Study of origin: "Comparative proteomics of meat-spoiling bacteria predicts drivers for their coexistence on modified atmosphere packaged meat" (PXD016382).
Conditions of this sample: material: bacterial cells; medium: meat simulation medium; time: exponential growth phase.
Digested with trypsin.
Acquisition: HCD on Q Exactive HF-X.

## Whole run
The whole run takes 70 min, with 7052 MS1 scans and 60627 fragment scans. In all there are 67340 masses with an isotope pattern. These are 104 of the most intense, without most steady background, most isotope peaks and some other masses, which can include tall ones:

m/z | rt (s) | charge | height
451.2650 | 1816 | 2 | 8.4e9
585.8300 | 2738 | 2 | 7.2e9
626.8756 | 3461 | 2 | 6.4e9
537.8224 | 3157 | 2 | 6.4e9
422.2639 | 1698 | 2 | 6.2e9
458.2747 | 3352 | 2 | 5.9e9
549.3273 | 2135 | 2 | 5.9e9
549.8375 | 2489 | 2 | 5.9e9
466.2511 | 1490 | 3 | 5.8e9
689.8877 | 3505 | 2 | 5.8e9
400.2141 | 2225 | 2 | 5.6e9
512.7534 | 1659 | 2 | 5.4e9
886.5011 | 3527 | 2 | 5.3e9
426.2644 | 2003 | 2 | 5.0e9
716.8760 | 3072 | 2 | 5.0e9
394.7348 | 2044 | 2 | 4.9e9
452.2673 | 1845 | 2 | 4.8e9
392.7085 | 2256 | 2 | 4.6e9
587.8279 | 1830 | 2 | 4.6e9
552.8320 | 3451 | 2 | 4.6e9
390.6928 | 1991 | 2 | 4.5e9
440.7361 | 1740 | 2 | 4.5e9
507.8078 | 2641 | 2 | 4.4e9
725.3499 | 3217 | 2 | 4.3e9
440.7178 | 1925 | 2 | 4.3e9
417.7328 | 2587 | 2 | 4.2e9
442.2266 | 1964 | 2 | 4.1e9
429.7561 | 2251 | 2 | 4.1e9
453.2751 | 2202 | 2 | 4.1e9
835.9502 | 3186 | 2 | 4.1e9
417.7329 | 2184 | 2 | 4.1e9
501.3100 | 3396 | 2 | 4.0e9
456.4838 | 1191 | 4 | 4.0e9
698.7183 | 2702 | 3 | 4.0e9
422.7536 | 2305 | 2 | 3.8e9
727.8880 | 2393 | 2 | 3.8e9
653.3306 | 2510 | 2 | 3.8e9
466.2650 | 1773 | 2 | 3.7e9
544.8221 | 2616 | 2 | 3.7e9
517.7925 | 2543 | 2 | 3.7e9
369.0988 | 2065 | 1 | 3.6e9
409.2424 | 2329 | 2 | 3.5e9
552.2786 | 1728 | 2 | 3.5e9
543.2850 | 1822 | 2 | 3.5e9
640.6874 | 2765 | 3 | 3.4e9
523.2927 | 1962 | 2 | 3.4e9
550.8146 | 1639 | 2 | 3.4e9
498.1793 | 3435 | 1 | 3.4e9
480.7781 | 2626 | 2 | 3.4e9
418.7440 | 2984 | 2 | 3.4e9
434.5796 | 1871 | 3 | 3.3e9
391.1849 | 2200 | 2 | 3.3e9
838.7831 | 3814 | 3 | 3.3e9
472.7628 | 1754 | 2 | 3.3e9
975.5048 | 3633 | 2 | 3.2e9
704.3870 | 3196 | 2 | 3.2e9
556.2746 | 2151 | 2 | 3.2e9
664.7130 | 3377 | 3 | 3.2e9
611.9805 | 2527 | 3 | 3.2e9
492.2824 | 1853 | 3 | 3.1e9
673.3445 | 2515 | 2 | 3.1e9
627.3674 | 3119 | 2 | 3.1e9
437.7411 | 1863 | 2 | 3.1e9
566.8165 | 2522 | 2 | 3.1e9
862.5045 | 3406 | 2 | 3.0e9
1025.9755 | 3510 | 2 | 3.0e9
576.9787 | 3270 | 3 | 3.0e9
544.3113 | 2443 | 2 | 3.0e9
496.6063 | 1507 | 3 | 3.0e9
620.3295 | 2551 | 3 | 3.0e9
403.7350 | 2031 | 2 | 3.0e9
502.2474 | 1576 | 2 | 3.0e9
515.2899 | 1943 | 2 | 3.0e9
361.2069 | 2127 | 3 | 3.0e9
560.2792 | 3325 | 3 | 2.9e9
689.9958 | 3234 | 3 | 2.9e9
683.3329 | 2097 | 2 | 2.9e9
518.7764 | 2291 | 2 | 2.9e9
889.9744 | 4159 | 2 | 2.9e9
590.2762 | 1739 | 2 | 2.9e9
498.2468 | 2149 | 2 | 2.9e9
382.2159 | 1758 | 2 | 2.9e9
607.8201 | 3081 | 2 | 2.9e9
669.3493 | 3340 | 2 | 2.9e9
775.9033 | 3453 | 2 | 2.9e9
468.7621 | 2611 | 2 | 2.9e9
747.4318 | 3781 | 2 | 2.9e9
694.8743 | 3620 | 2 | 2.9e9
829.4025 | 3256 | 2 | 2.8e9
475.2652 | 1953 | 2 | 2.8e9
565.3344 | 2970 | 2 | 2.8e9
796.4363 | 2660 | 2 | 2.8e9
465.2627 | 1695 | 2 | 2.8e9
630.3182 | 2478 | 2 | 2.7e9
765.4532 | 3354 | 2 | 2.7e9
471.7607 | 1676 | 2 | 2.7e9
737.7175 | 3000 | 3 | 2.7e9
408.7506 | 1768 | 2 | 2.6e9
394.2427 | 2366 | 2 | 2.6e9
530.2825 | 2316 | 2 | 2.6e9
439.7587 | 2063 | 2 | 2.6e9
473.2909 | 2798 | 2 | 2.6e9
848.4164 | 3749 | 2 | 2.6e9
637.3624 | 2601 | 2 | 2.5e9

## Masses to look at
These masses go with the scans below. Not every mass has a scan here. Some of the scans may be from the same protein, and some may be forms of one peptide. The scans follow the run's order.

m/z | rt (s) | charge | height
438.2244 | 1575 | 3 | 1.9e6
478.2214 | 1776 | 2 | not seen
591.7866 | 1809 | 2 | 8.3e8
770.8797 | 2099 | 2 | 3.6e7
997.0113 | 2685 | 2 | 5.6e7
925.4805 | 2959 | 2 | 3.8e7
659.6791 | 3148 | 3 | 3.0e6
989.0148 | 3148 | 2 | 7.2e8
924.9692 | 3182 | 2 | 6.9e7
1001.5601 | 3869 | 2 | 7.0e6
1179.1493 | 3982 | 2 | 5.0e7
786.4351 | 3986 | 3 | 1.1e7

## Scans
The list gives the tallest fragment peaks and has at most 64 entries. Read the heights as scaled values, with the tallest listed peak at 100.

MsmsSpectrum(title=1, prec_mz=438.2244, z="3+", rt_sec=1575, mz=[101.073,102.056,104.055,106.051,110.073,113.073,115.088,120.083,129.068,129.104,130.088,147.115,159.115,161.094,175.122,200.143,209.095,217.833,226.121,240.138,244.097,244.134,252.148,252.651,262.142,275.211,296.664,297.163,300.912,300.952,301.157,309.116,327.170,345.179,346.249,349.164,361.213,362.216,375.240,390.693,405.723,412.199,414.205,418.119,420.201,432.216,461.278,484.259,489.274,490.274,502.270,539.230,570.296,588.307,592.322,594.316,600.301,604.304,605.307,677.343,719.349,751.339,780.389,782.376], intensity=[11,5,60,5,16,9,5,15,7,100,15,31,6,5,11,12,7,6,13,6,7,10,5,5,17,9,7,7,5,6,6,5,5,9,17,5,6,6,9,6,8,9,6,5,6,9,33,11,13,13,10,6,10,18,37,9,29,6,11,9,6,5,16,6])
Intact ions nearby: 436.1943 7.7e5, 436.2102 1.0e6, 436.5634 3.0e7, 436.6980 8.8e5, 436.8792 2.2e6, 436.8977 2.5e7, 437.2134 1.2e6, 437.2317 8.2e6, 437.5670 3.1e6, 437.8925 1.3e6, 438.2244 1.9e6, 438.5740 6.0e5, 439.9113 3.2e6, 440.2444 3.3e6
Identified fragments: 147.12 -> y1, 275.21 -> y2, 346.25 -> y3, 461.28 -> y4, 592.32 -> y5, 296.66 -> y5++, 780.39 -> y7, 390.69 -> y7++, 244.13 -> b2, 345.18 -> b3, 432.22 -> b4, 588.31 -> b6, 719.35 -> b7, 129.10 -> y1-H2O, 130.09 -> y1-NH3, 226.12 -> b2-H2O, 327.17 -> b3-H2O, 414.21 -> b4-H2O, 570.30 -> b6-H2O, 200.14 -> internal AK, 104.06 -> immonium M, 297.16 -> y5++ isotope
Possible sequences:
  DKTSVGMMDAKK selected as M+2, 90%
Source protein: Elongation factor Ts (tsf, A0A9Q3T072)

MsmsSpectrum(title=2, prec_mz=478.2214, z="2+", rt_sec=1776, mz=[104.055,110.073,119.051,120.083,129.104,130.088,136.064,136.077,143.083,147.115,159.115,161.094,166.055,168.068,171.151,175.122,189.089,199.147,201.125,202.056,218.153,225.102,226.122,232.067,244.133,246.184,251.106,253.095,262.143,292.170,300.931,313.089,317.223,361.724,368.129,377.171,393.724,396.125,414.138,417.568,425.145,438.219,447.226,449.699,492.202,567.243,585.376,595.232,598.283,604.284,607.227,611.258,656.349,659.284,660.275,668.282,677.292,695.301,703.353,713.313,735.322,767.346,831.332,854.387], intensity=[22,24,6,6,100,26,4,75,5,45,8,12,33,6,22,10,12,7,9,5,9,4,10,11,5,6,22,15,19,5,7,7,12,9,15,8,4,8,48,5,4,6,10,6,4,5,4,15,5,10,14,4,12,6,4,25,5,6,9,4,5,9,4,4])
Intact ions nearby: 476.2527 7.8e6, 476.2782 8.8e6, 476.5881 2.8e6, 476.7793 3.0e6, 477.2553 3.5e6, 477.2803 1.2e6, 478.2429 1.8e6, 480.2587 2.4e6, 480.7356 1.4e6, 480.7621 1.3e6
Identified fragments: 147.12 -> y1, 218.15 -> y2, 611.26 -> y5, 668.28 -> y6, 767.35 -> y7, 854.39 -> y8, 189.09 -> b2, 129.10 -> y1-H2O, 130.09 -> y1-NH3, 201.13 -> y2-NH3, 604.28 -> y6-CH4SO, 703.35 -> y7-CH4SO, 161.09 -> a2, 226.12 -> internal SVG-H2O, 244.13 -> internal SVG, 104.06 -> immonium M
Possible sequences:
  TSVGMM[Oxidation]DAK, 50%
  TSVGM[Oxidation]MDAK, 50%
Too few site-determining ions to place the modification firmly.
Source protein: Elongation factor Ts (tsf, A0A9Q3T072)

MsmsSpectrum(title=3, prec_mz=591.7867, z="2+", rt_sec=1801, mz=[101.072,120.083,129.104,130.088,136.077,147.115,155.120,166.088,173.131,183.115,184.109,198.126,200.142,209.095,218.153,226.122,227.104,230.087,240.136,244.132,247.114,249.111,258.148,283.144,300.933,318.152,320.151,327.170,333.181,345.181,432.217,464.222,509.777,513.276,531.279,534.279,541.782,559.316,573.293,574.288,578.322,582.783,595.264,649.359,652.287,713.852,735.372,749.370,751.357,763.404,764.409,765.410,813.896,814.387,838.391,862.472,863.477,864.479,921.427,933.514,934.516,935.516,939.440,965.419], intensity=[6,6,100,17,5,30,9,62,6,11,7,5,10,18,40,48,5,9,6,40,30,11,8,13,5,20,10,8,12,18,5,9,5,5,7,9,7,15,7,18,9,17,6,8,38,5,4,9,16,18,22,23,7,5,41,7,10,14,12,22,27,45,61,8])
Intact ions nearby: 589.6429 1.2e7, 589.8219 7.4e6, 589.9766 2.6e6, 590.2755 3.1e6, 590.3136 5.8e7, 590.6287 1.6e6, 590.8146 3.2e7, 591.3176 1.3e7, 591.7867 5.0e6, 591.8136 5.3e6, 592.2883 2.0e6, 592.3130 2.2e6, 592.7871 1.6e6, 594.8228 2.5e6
Identified fragments: 147.12 -> y1, 218.15 -> y2, 333.18 -> y3, 464.22 -> y4, 595.26 -> y5, 652.29 -> y6, 751.36 -> y7, 838.39 -> y8, 939.44 -> y9, 244.13 -> b2, 345.18 -> b3, 432.22 -> b4, 531.28 -> b5, 965.42 -> b9, 129.10 -> y1-H2O, 130.09 -> y1-NH3, 200.14 -> y2-H2O, 921.43 -> y9-H2O, 226.12 -> b2-H2O, 227.10 -> b2-NH3, 327.17 -> b3-H2O, 513.28 -> b5-H2O, 582.78 -> precursor-H2O++
Possible sequences:
  DKTSVGMMDAK, 99%
Source protein: Elongation factor Ts (tsf, A0A9Q3T072)
Apparently also in the isolation window: VM[Oxidation]AVNAGSSSLK [z=2] - 247.11 -> b2, 318.15 -> b3, 578.32 -> y6, 649.36 -> y7, 763.40 -> y8, 862.47 -> y9, 933.51 -> y10

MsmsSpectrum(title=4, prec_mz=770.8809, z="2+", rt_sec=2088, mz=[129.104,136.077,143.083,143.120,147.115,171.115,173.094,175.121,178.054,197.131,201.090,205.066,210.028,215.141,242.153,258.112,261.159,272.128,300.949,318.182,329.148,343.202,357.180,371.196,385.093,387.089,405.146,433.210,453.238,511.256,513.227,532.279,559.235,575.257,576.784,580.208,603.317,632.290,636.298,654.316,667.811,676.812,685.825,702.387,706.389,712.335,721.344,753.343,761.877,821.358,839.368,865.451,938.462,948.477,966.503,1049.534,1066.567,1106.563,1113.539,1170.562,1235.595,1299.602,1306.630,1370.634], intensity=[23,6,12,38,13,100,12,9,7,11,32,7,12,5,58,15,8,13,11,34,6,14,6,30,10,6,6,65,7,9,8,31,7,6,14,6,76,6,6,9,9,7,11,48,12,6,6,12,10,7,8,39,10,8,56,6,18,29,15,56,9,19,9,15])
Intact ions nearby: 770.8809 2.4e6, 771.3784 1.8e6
Identified fragments: 147.12 -> y1, 261.16 -> y2, 318.18 -> y3, 433.21 -> y4, 532.28 -> y5, 603.32 -> y6, 702.39 -> y7, 865.45 -> y8, 966.50 -> y9, 1113.54 -> y10, 1170.56 -> y11, 1299.60 -> y12, 1370.63 -> y13, 685.83 -> y13++, 721.34 -> y14++, 171.12 -> b2, 242.15 -> b3, 371.20 -> b4, 575.26 -> b6, 839.37 -> b8, 129.10 -> y1-H2O, 1049.53 -> y10-CH4SO, 1106.56 -> y11-CH4SO, 576.78 -> y11-H2O++, 712.34 -> y14-H2O++, 511.26 -> b6-CH4SO, 821.36 -> b8-H2O, 143.12 -> a2, 343.20 -> a4, 761.88 -> precursor-H2O++, 143.08 -> internal AA, 173.09 -> internal AE-CO, 201.09 -> internal AE, 205.07 -> internal GM[Oxidation], 258.11 -> internal AEG, 272.13 -> internal AAE, 329.15 -> internal AAEG, 405.15 -> internal AEGM[Oxidation], 136.08 -> immonium Y
Possible sequences:
  VAAEGM[Oxidation]TYVAVDGNK, 99%
Source protein: Elongation factor Ts (tsf, A0A9Q3T072)

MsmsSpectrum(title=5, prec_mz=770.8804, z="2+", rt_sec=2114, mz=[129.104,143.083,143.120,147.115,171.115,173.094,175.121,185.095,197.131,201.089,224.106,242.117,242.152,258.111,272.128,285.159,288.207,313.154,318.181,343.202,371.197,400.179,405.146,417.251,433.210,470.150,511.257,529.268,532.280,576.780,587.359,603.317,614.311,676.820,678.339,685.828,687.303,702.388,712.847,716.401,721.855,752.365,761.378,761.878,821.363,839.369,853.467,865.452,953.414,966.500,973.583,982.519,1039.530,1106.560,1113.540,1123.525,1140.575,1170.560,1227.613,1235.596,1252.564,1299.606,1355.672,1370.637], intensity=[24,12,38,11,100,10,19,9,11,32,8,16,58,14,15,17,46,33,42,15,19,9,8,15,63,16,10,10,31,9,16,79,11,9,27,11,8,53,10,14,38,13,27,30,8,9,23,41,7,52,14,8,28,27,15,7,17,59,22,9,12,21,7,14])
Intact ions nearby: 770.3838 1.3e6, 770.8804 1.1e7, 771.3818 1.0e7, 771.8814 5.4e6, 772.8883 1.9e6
Same precursor as scan 4 and at about the same time. Recurring here: that scan's y7, y8, y9, y10, y11, y12, y13 and y13++.
Identified fragments: 147.12 -> y1, 318.18 -> y3, 433.21 -> y4, 532.28 -> y5, 603.32 -> y6, 702.39 -> y7, 865.45 -> y8, 966.50 -> y9, 1113.54 -> y10, 1170.56 -> y11, 1299.61 -> y12, 1370.64 -> y13, 685.83 -> y13++, 171.12 -> b2, 242.15 -> b3, 371.20 -> b4, 839.37 -> b8, 129.10 -> y1-H2O, 1106.56 -> y11-CH4SO, 576.78 -> y11-H2O++, 676.82 -> y13-H2O++, 511.26 -> b6-CH4SO, 821.36 -> b8-H2O, 143.12 -> a2, 343.20 -> a4, 761.88 -> precursor-H2O++, 143.08 -> internal AA, 173.09 -> internal AE-CO, 201.09 -> internal AE, 258.11 -> internal AEG, 272.13 -> internal AAE, 405.15 -> internal AEGM[Oxidation]
Possible sequences:
  VAAEGM[Oxidation]TYVAVDGNK, 99%
Source protein: Elongation factor Ts (tsf, A0A9Q3T072)

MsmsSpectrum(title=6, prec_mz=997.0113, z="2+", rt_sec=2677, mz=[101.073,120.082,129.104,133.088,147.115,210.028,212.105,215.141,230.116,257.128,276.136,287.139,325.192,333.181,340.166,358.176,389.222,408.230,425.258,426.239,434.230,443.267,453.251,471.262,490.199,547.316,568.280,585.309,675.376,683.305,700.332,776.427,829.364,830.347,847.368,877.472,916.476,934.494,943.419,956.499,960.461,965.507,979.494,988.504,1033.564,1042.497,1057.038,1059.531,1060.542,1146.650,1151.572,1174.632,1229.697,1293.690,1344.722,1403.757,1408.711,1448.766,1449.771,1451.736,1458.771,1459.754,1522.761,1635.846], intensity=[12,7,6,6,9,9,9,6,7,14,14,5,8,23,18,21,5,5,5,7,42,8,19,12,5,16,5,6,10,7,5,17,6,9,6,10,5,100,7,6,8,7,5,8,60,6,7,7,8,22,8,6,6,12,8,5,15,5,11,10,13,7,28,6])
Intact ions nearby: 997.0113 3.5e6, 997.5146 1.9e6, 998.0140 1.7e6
Identified fragments: 147.12 -> y1, 333.18 -> y3, 434.23 -> y4, 547.32 -> y5, 675.38 -> y6, 776.43 -> y7, 877.47 -> y8, 934.49 -> y9, 1033.56 -> y10, 1146.65 -> y11, 1293.69 -> y12, 1408.71 -> y13, 1522.76 -> y14, 1635.85 -> y15, 257.13 -> b3, 358.18 -> b4, 471.26 -> b5, 585.31 -> b6, 700.33 -> b7, 847.37 -> b8, 960.46 -> b9, 1059.53 -> b10, 129.10 -> y1-H2O, 916.48 -> y9-H2O, 1229.70 -> y12-CH4SO, 1344.72 -> y13-CH4SO, 1458.77 -> y14-CH4SO, 340.17 -> b4-H2O, 453.25 -> b5-H2O, 568.28 -> b6-NH3, 683.31 -> b7-NH3, 829.36 -> b8-H2O, 830.35 -> b8-NH3, 1042.50 -> b10-NH3, 101.07 -> a2, 443.27 -> a5, 988.50 -> precursor-NH3++, 212.11 -> internal QT-H2O, 215.14 -> internal TL, 230.12 -> internal QT, 287.14 -> internal GQT, 490.20 -> internal LNDM[Oxidation], 1060.54 -> b10 isotope
Possible sequences:
  AGQTLNDM[Oxidation]IVGTTQITGEK, 99%
Source protein: Elongation factor Ts (tsf, A0A9Q3T072)

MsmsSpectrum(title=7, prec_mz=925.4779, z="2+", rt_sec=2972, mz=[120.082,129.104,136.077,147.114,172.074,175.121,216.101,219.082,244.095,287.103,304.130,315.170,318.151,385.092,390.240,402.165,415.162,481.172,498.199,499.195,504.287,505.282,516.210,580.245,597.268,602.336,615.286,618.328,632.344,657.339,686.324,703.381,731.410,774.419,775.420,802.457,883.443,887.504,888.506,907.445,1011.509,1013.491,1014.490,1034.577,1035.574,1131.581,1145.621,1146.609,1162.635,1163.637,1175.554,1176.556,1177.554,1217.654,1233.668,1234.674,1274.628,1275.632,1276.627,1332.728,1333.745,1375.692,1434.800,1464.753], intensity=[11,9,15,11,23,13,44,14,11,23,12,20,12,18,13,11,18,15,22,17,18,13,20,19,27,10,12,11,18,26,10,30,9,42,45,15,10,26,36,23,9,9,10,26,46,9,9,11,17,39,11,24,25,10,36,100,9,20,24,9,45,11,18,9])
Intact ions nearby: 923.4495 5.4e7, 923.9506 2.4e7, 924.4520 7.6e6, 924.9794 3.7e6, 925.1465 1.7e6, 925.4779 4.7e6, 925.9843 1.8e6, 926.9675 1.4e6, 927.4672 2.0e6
Identified fragments: 147.11 -> y1, 390.24 -> y4, 504.29 -> y5, 632.34 -> y6, 703.38 -> y7, 774.42 -> y8, 887.50 -> y9, 1034.58 -> y10, 1162.64 -> y11, 1233.67 -> y12, 172.07 -> b2, 287.10 -> b3, 415.16 -> b4, 516.21 -> b5, 615.29 -> b6, 686.32 -> b7, 129.10 -> y1-H2O, 498.20 -> b5-H2O, 597.27 -> b6-H2O, 402.17 -> internal GDQT, 120.08 -> immonium F, 775.42 -> y8 isotope, 888.51 -> y9 isotope, 1035.57 -> y10 isotope, 1163.64 -> y11 isotope, 1234.67 -> y12 isotope
Possible sequences:
  NGDQTVAQFIAAQNGSVK selected as M+2, 98%
Source protein: a variant or close relative of Elongation factor Ts (tsf, A0A9Q3T072)

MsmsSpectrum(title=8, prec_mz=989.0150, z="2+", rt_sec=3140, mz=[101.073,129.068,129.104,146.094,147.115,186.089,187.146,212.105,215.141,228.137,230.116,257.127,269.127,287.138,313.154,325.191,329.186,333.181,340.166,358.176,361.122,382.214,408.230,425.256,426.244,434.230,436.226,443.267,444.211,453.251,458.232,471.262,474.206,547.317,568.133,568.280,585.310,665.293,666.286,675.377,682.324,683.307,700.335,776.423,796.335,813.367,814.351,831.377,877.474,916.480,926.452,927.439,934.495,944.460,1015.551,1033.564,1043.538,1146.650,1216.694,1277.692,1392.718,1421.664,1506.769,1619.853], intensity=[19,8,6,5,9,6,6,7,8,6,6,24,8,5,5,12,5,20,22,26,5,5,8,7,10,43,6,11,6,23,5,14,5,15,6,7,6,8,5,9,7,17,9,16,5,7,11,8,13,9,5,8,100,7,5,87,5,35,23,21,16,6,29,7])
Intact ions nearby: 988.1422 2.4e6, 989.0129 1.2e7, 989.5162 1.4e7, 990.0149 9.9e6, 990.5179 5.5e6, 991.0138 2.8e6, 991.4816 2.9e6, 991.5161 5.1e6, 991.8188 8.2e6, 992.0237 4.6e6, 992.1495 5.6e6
Against scan 6, the neutral mass is about 15.99 Da lighter. Shared peaks include scan 6's y4, y5, y6, y7, y8, y9, y10 and y11. Shifted by that mass: scan 6's b8 to 831.38, b9 to 944.46, b10 to 1043.54, y12 to 1277.69, y13 to 1392.72.
Identified fragments: 147.12 -> y1, 333.18 -> y3, 434.23 -> y4, 547.32 -> y5, 675.38 -> y6, 776.42 -> y7, 877.47 -> y8, 934.50 -> y9, 1033.56 -> y10, 1146.65 -> y11, 1277.69 -> y12, 1392.72 -> y13, 1506.77 -> y14, 1619.85 -> y15, 129.07 -> b2, 257.13 -> b3, 358.18 -> b4, 471.26 -> b5, 585.31 -> b6, 700.34 -> b7, 831.38 -> b8, 944.46 -> b9, 1043.54 -> b10, 129.10 -> y1-H2O, 916.48 -> y9-H2O, 1015.55 -> y10-H2O, 340.17 -> b4-H2O, 453.25 -> b5-H2O, 568.28 -> b6-NH3, 682.32 -> b7-H2O, 683.31 -> b7-NH3, 813.37 -> b8-H2O, 814.35 -> b8-NH3, 926.45 -> b9-H2O, 927.44 -> b9-NH3, 101.07 -> a2, 443.27 -> a5, 186.09 -> internal GQ, 187.15 -> internal TL-CO, 212.11 -> internal QT-H2O, 215.14 -> internal TL, 228.14 -> internal LN, 230.12 -> internal QT, 269.13 -> internal GQT-H2O, 287.14 -> internal GQT, 329.19 -> internal TLN, 361.12 -> internal NDM, 444.21 -> internal TLND, 474.21 -> internal LNDM
Possible sequences:
  AGQTLNDMIVGTTQITGEK, 99%
Source protein: Elongation factor Ts (tsf, A0A9Q3T072)

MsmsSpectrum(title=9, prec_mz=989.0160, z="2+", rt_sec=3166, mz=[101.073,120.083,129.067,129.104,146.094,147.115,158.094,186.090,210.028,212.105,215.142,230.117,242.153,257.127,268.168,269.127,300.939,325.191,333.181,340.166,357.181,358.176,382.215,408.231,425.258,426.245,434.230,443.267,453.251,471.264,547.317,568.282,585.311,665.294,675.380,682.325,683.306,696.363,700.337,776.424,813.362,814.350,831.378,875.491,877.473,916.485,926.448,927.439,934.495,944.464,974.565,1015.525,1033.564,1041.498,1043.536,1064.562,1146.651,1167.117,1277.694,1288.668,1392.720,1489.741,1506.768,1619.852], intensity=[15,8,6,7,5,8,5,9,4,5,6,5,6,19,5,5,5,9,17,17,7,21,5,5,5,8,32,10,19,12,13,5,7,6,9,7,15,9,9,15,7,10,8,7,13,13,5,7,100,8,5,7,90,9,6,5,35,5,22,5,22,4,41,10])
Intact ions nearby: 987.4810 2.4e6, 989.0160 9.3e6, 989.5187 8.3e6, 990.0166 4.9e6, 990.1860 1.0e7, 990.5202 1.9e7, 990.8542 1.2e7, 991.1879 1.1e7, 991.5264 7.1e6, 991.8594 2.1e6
Same precursor as scan 8 and at about the same time. Shared peaks include scan 8's y8, y9, y10, y11, y12, y13, y14 and y15.
Identified fragments: 147.12 -> y1, 333.18 -> y3, 434.23 -> y4, 547.32 -> y5, 675.38 -> y6, 776.42 -> y7, 877.47 -> y8, 934.50 -> y9, 1033.56 -> y10, 1146.65 -> y11, 1277.69 -> y12, 1392.72 -> y13, 1506.77 -> y14, 1619.85 -> y15, 129.07 -> b2, 257.13 -> b3, 358.18 -> b4, 471.26 -> b5, 585.31 -> b6, 700.34 -> b7, 831.38 -> b8, 944.46 -> b9, 1043.54 -> b10, 129.10 -> y1-H2O, 916.49 -> y9-H2O, 1489.74 -> y14-NH3, 340.17 -> b4-H2O, 453.25 -> b5-H2O, 568.28 -> b6-NH3, 682.33 -> b7-H2O, 683.31 -> b7-NH3, 813.36 -> b8-H2O, 814.35 -> b8-NH3, 926.45 -> b9-H2O, 927.44 -> b9-NH3, 101.07 -> a2, 443.27 -> a5, 158.09 -> internal GQ-CO, 186.09 -> internal GQ, 212.11 -> internal QT-H2O, 215.14 -> internal TL, 230.12 -> internal QT, 242.15 -> internal QI
Possible sequences:
  AGQTLNDMIVGTTQITGEK, 99%
Source protein: Elongation factor Ts (tsf, A0A9Q3T072)

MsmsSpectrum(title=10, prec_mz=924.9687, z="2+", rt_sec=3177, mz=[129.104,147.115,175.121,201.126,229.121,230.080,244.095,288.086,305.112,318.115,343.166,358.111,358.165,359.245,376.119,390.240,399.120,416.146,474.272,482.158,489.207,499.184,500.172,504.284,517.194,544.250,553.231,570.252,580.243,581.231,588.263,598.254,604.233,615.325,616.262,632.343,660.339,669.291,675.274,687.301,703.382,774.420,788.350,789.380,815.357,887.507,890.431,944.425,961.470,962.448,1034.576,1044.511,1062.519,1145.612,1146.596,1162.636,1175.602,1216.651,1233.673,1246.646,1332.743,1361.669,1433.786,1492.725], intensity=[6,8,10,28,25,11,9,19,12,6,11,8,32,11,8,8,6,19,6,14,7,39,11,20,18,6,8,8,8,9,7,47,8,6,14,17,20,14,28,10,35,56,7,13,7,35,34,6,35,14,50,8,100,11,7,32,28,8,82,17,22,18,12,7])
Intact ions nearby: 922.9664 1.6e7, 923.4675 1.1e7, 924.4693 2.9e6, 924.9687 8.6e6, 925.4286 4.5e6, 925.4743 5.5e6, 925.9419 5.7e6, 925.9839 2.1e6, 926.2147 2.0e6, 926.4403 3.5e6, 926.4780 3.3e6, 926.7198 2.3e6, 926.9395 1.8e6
Identified fragments: 147.12 -> y1, 390.24 -> y4, 504.28 -> y5, 632.34 -> y6, 703.38 -> y7, 774.42 -> y8, 887.51 -> y9, 1034.58 -> y10, 1162.64 -> y11, 1233.67 -> y12, 1332.74 -> y13, 1433.79 -> y14, 288.09 -> b3, 416.15 -> b4, 517.19 -> b5, 616.26 -> b6, 687.30 -> b7, 815.36 -> b8, 129.10 -> y1-H2O, 1145.61 -> y11-NH3, 1216.65 -> y12-NH3, 399.12 -> b4-NH3, 499.18 -> b5-H2O, 500.17 -> b5-NH3, 598.25 -> b6-H2O, 669.29 -> b7-H2O, 944.43 -> b9-H2O, 201.13 -> internal TV, 244.10 -> internal DQ
Possible sequences:
  N[Deamidated]GDQTVAQFIAAQNGSVK, 99%
Source protein: a variant or close relative of Elongation factor Ts (tsf, A0A9Q3T072)

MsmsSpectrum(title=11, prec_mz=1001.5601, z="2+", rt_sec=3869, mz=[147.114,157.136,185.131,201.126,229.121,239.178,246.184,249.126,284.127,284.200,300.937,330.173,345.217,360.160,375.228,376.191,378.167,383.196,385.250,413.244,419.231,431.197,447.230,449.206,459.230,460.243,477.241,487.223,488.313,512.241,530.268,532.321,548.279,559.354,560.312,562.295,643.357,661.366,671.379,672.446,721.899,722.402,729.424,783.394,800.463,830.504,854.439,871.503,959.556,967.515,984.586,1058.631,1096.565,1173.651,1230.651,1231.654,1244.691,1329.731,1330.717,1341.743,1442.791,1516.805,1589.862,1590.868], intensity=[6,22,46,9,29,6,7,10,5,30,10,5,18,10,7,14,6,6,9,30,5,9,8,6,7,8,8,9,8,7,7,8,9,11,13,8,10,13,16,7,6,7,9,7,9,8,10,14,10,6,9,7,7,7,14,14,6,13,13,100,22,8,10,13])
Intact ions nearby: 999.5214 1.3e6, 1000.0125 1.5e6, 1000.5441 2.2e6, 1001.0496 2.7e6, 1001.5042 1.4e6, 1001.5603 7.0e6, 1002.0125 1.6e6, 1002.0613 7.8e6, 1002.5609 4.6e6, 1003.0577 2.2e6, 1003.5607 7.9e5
Identified fragments: 147.11 -> y1, 246.18 -> y2, 375.23 -> y3, 488.31 -> y4, 559.35 -> y5, 830.50 -> y8, 959.56 -> y9, 1058.63 -> y10, 1173.65 -> y11, 1244.69 -> y12, 1341.74 -> y13, 671.38 -> y13++, 1442.79 -> y14, 721.90 -> y14++, 1589.86 -> y15, 185.13 -> b2, 284.20 -> b3, 413.24 -> b4, 560.31 -> b5, 661.37 -> b6, 643.36 -> b6-H2O, 157.14 -> a2, 385.25 -> a4, 532.32 -> a5, 201.13 -> internal VE-CO, 229.12 -> internal VE, 249.13 -> internal FT, 284.13 -> internal PAD, 376.19 -> internal VEF, 383.20 -> internal PADV, 477.24 -> internal VEFT, 512.24 -> internal PADVE, 722.40 -> y14++ isotope, 1590.87 -> y15 isotope
Possible sequences:
  AIVEFTPADVESALALEVK, 99%
Source protein: Elongation factor Ts (tsf, A0A9Q3T072)

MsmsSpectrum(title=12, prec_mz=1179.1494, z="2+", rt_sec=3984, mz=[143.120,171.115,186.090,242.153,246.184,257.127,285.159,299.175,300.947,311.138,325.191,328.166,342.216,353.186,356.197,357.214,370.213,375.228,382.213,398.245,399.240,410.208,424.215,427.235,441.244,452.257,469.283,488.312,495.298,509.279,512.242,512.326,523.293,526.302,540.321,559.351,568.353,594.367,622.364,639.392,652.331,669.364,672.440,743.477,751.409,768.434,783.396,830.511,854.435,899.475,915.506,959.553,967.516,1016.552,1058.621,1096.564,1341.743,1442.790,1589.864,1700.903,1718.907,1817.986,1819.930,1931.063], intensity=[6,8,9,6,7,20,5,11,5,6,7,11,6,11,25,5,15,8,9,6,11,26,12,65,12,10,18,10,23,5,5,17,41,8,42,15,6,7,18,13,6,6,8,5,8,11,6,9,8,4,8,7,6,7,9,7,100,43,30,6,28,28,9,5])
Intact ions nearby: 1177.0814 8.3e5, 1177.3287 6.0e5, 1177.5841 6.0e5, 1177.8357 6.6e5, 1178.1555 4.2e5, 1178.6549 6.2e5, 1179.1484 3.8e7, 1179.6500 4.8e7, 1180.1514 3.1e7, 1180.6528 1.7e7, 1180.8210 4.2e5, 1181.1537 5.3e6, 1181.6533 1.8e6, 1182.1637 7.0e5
Relative to scan 11, the neutral mass is about 355.18 Da heavier. The peaks in common include that scan's y4, y5, y8, y9, y10, y13, y14 and y15. Moved by the same mass: that scan's b2 to 540.32 (b6 here), b3 to 639.39 (b7 here), b4 to 768.43 (b8 here), b5 to 915.51 (b9 here), b6 to 1016.55 (b10 here).
Identified fragments: 246.18 -> y2, 375.23 -> y3, 488.31 -> y4, 559.35 -> y5, 672.44 -> y6, 743.48 -> y7, 830.51 -> y8, 959.55 -> y9, 1058.62 -> y10, 1341.74 -> y13, 1442.79 -> y14, 1589.86 -> y15, 1718.91 -> y16, 1817.99 -> y17, 1931.06 -> y18, 171.12 -> b2, 242.15 -> b3, 356.20 -> b4, 427.24 -> b5, 540.32 -> b6, 639.39 -> b7, 768.43 -> b8, 915.51 -> b9, 1016.55 -> b10, 357.21 -> y3-H2O, 1700.90 -> y16-H2O, 410.21 -> b5-NH3, 523.29 -> b6-NH3, 622.36 -> b7-NH3, 751.41 -> b8-NH3, 143.12 -> a2, 399.24 -> a5, 512.33 -> a6, 186.09 -> internal AN, 257.13 -> internal ANA, 285.16 -> internal VAN, 299.18 -> internal NAI, 370.21 -> internal ANAI, 398.25 -> internal NAIV, 512.24 -> internal PADVE
Possible sequences:
  AVANAIVEFTPADVESALALEVK, 99%
Source protein: Elongation factor Ts (tsf, A0A9Q3T072)

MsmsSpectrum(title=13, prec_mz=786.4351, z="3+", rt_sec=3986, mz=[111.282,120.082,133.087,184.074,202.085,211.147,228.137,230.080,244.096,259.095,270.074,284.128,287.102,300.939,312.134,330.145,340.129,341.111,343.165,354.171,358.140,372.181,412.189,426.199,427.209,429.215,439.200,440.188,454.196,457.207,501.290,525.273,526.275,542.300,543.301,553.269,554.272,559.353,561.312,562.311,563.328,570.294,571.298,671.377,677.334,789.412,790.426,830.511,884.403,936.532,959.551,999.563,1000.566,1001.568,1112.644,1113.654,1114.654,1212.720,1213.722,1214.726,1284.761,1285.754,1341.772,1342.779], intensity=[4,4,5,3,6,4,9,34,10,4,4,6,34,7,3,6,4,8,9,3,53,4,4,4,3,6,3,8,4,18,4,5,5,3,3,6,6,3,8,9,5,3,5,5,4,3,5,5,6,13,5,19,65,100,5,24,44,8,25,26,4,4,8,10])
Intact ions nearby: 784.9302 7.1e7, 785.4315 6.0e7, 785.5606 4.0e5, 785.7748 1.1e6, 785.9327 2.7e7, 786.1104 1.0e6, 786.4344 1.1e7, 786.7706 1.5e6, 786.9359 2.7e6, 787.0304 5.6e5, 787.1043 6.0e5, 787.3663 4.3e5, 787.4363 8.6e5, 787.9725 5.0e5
Same neutral mass as scan 12, in a different charge state and at about the same time. Shared peaks include scan 12's y5, y8 and y9.
Identified fragments: 559.35 -> y5, 830.51 -> y8, 959.55 -> y9, 671.38 -> y13++, 120.08 -> immonium F
Possible sequences:
  AVANAIVEFTPADVESALALEVK, 60%
Source protein: Elongation factor Ts (tsf, A0A9Q3T072), if the peptide is right

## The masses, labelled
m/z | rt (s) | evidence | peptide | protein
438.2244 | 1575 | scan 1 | DKTSVGMMDAKK selected as M+2 | tsf
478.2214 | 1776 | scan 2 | TSVGMM[Oxidation]DAK (site uncertain) | tsf
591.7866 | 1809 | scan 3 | DKTSVGMMDAK | tsf
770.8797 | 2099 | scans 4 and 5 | VAAEGM[Oxidation]TYVAVDGNK | tsf
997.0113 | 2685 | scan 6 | AGQTLNDM[Oxidation]IVGTTQITGEK | tsf
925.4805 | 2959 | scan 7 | NGDQTVAQFIAAQNGSVK selected as M+2 | a variant or close relative of tsf
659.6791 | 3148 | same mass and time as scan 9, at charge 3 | AGQTLNDMIVGTTQITGEK | tsf
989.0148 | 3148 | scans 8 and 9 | AGQTLNDMIVGTTQITGEK | tsf
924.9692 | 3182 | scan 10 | N[Deamidated]GDQTVAQFIAAQNGSVK | a variant or close relative of tsf
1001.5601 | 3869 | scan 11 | AIVEFTPADVESALALEVK | tsf
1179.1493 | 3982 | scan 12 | AVANAIVEFTPADVESALALEVK | tsf
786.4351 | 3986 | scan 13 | AVANAIVEFTPADVESALALEVK (uncertain) | tsf, if the peptide is right

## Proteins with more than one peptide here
- Scans 1, 2, 3, 4, 5, 6, 7, 8, 9, 10, 11 and 12: 8 peptides of Elongation factor Ts (tsf, A0A9Q3T072) or of its close relatives. Scan 13 may belong here too.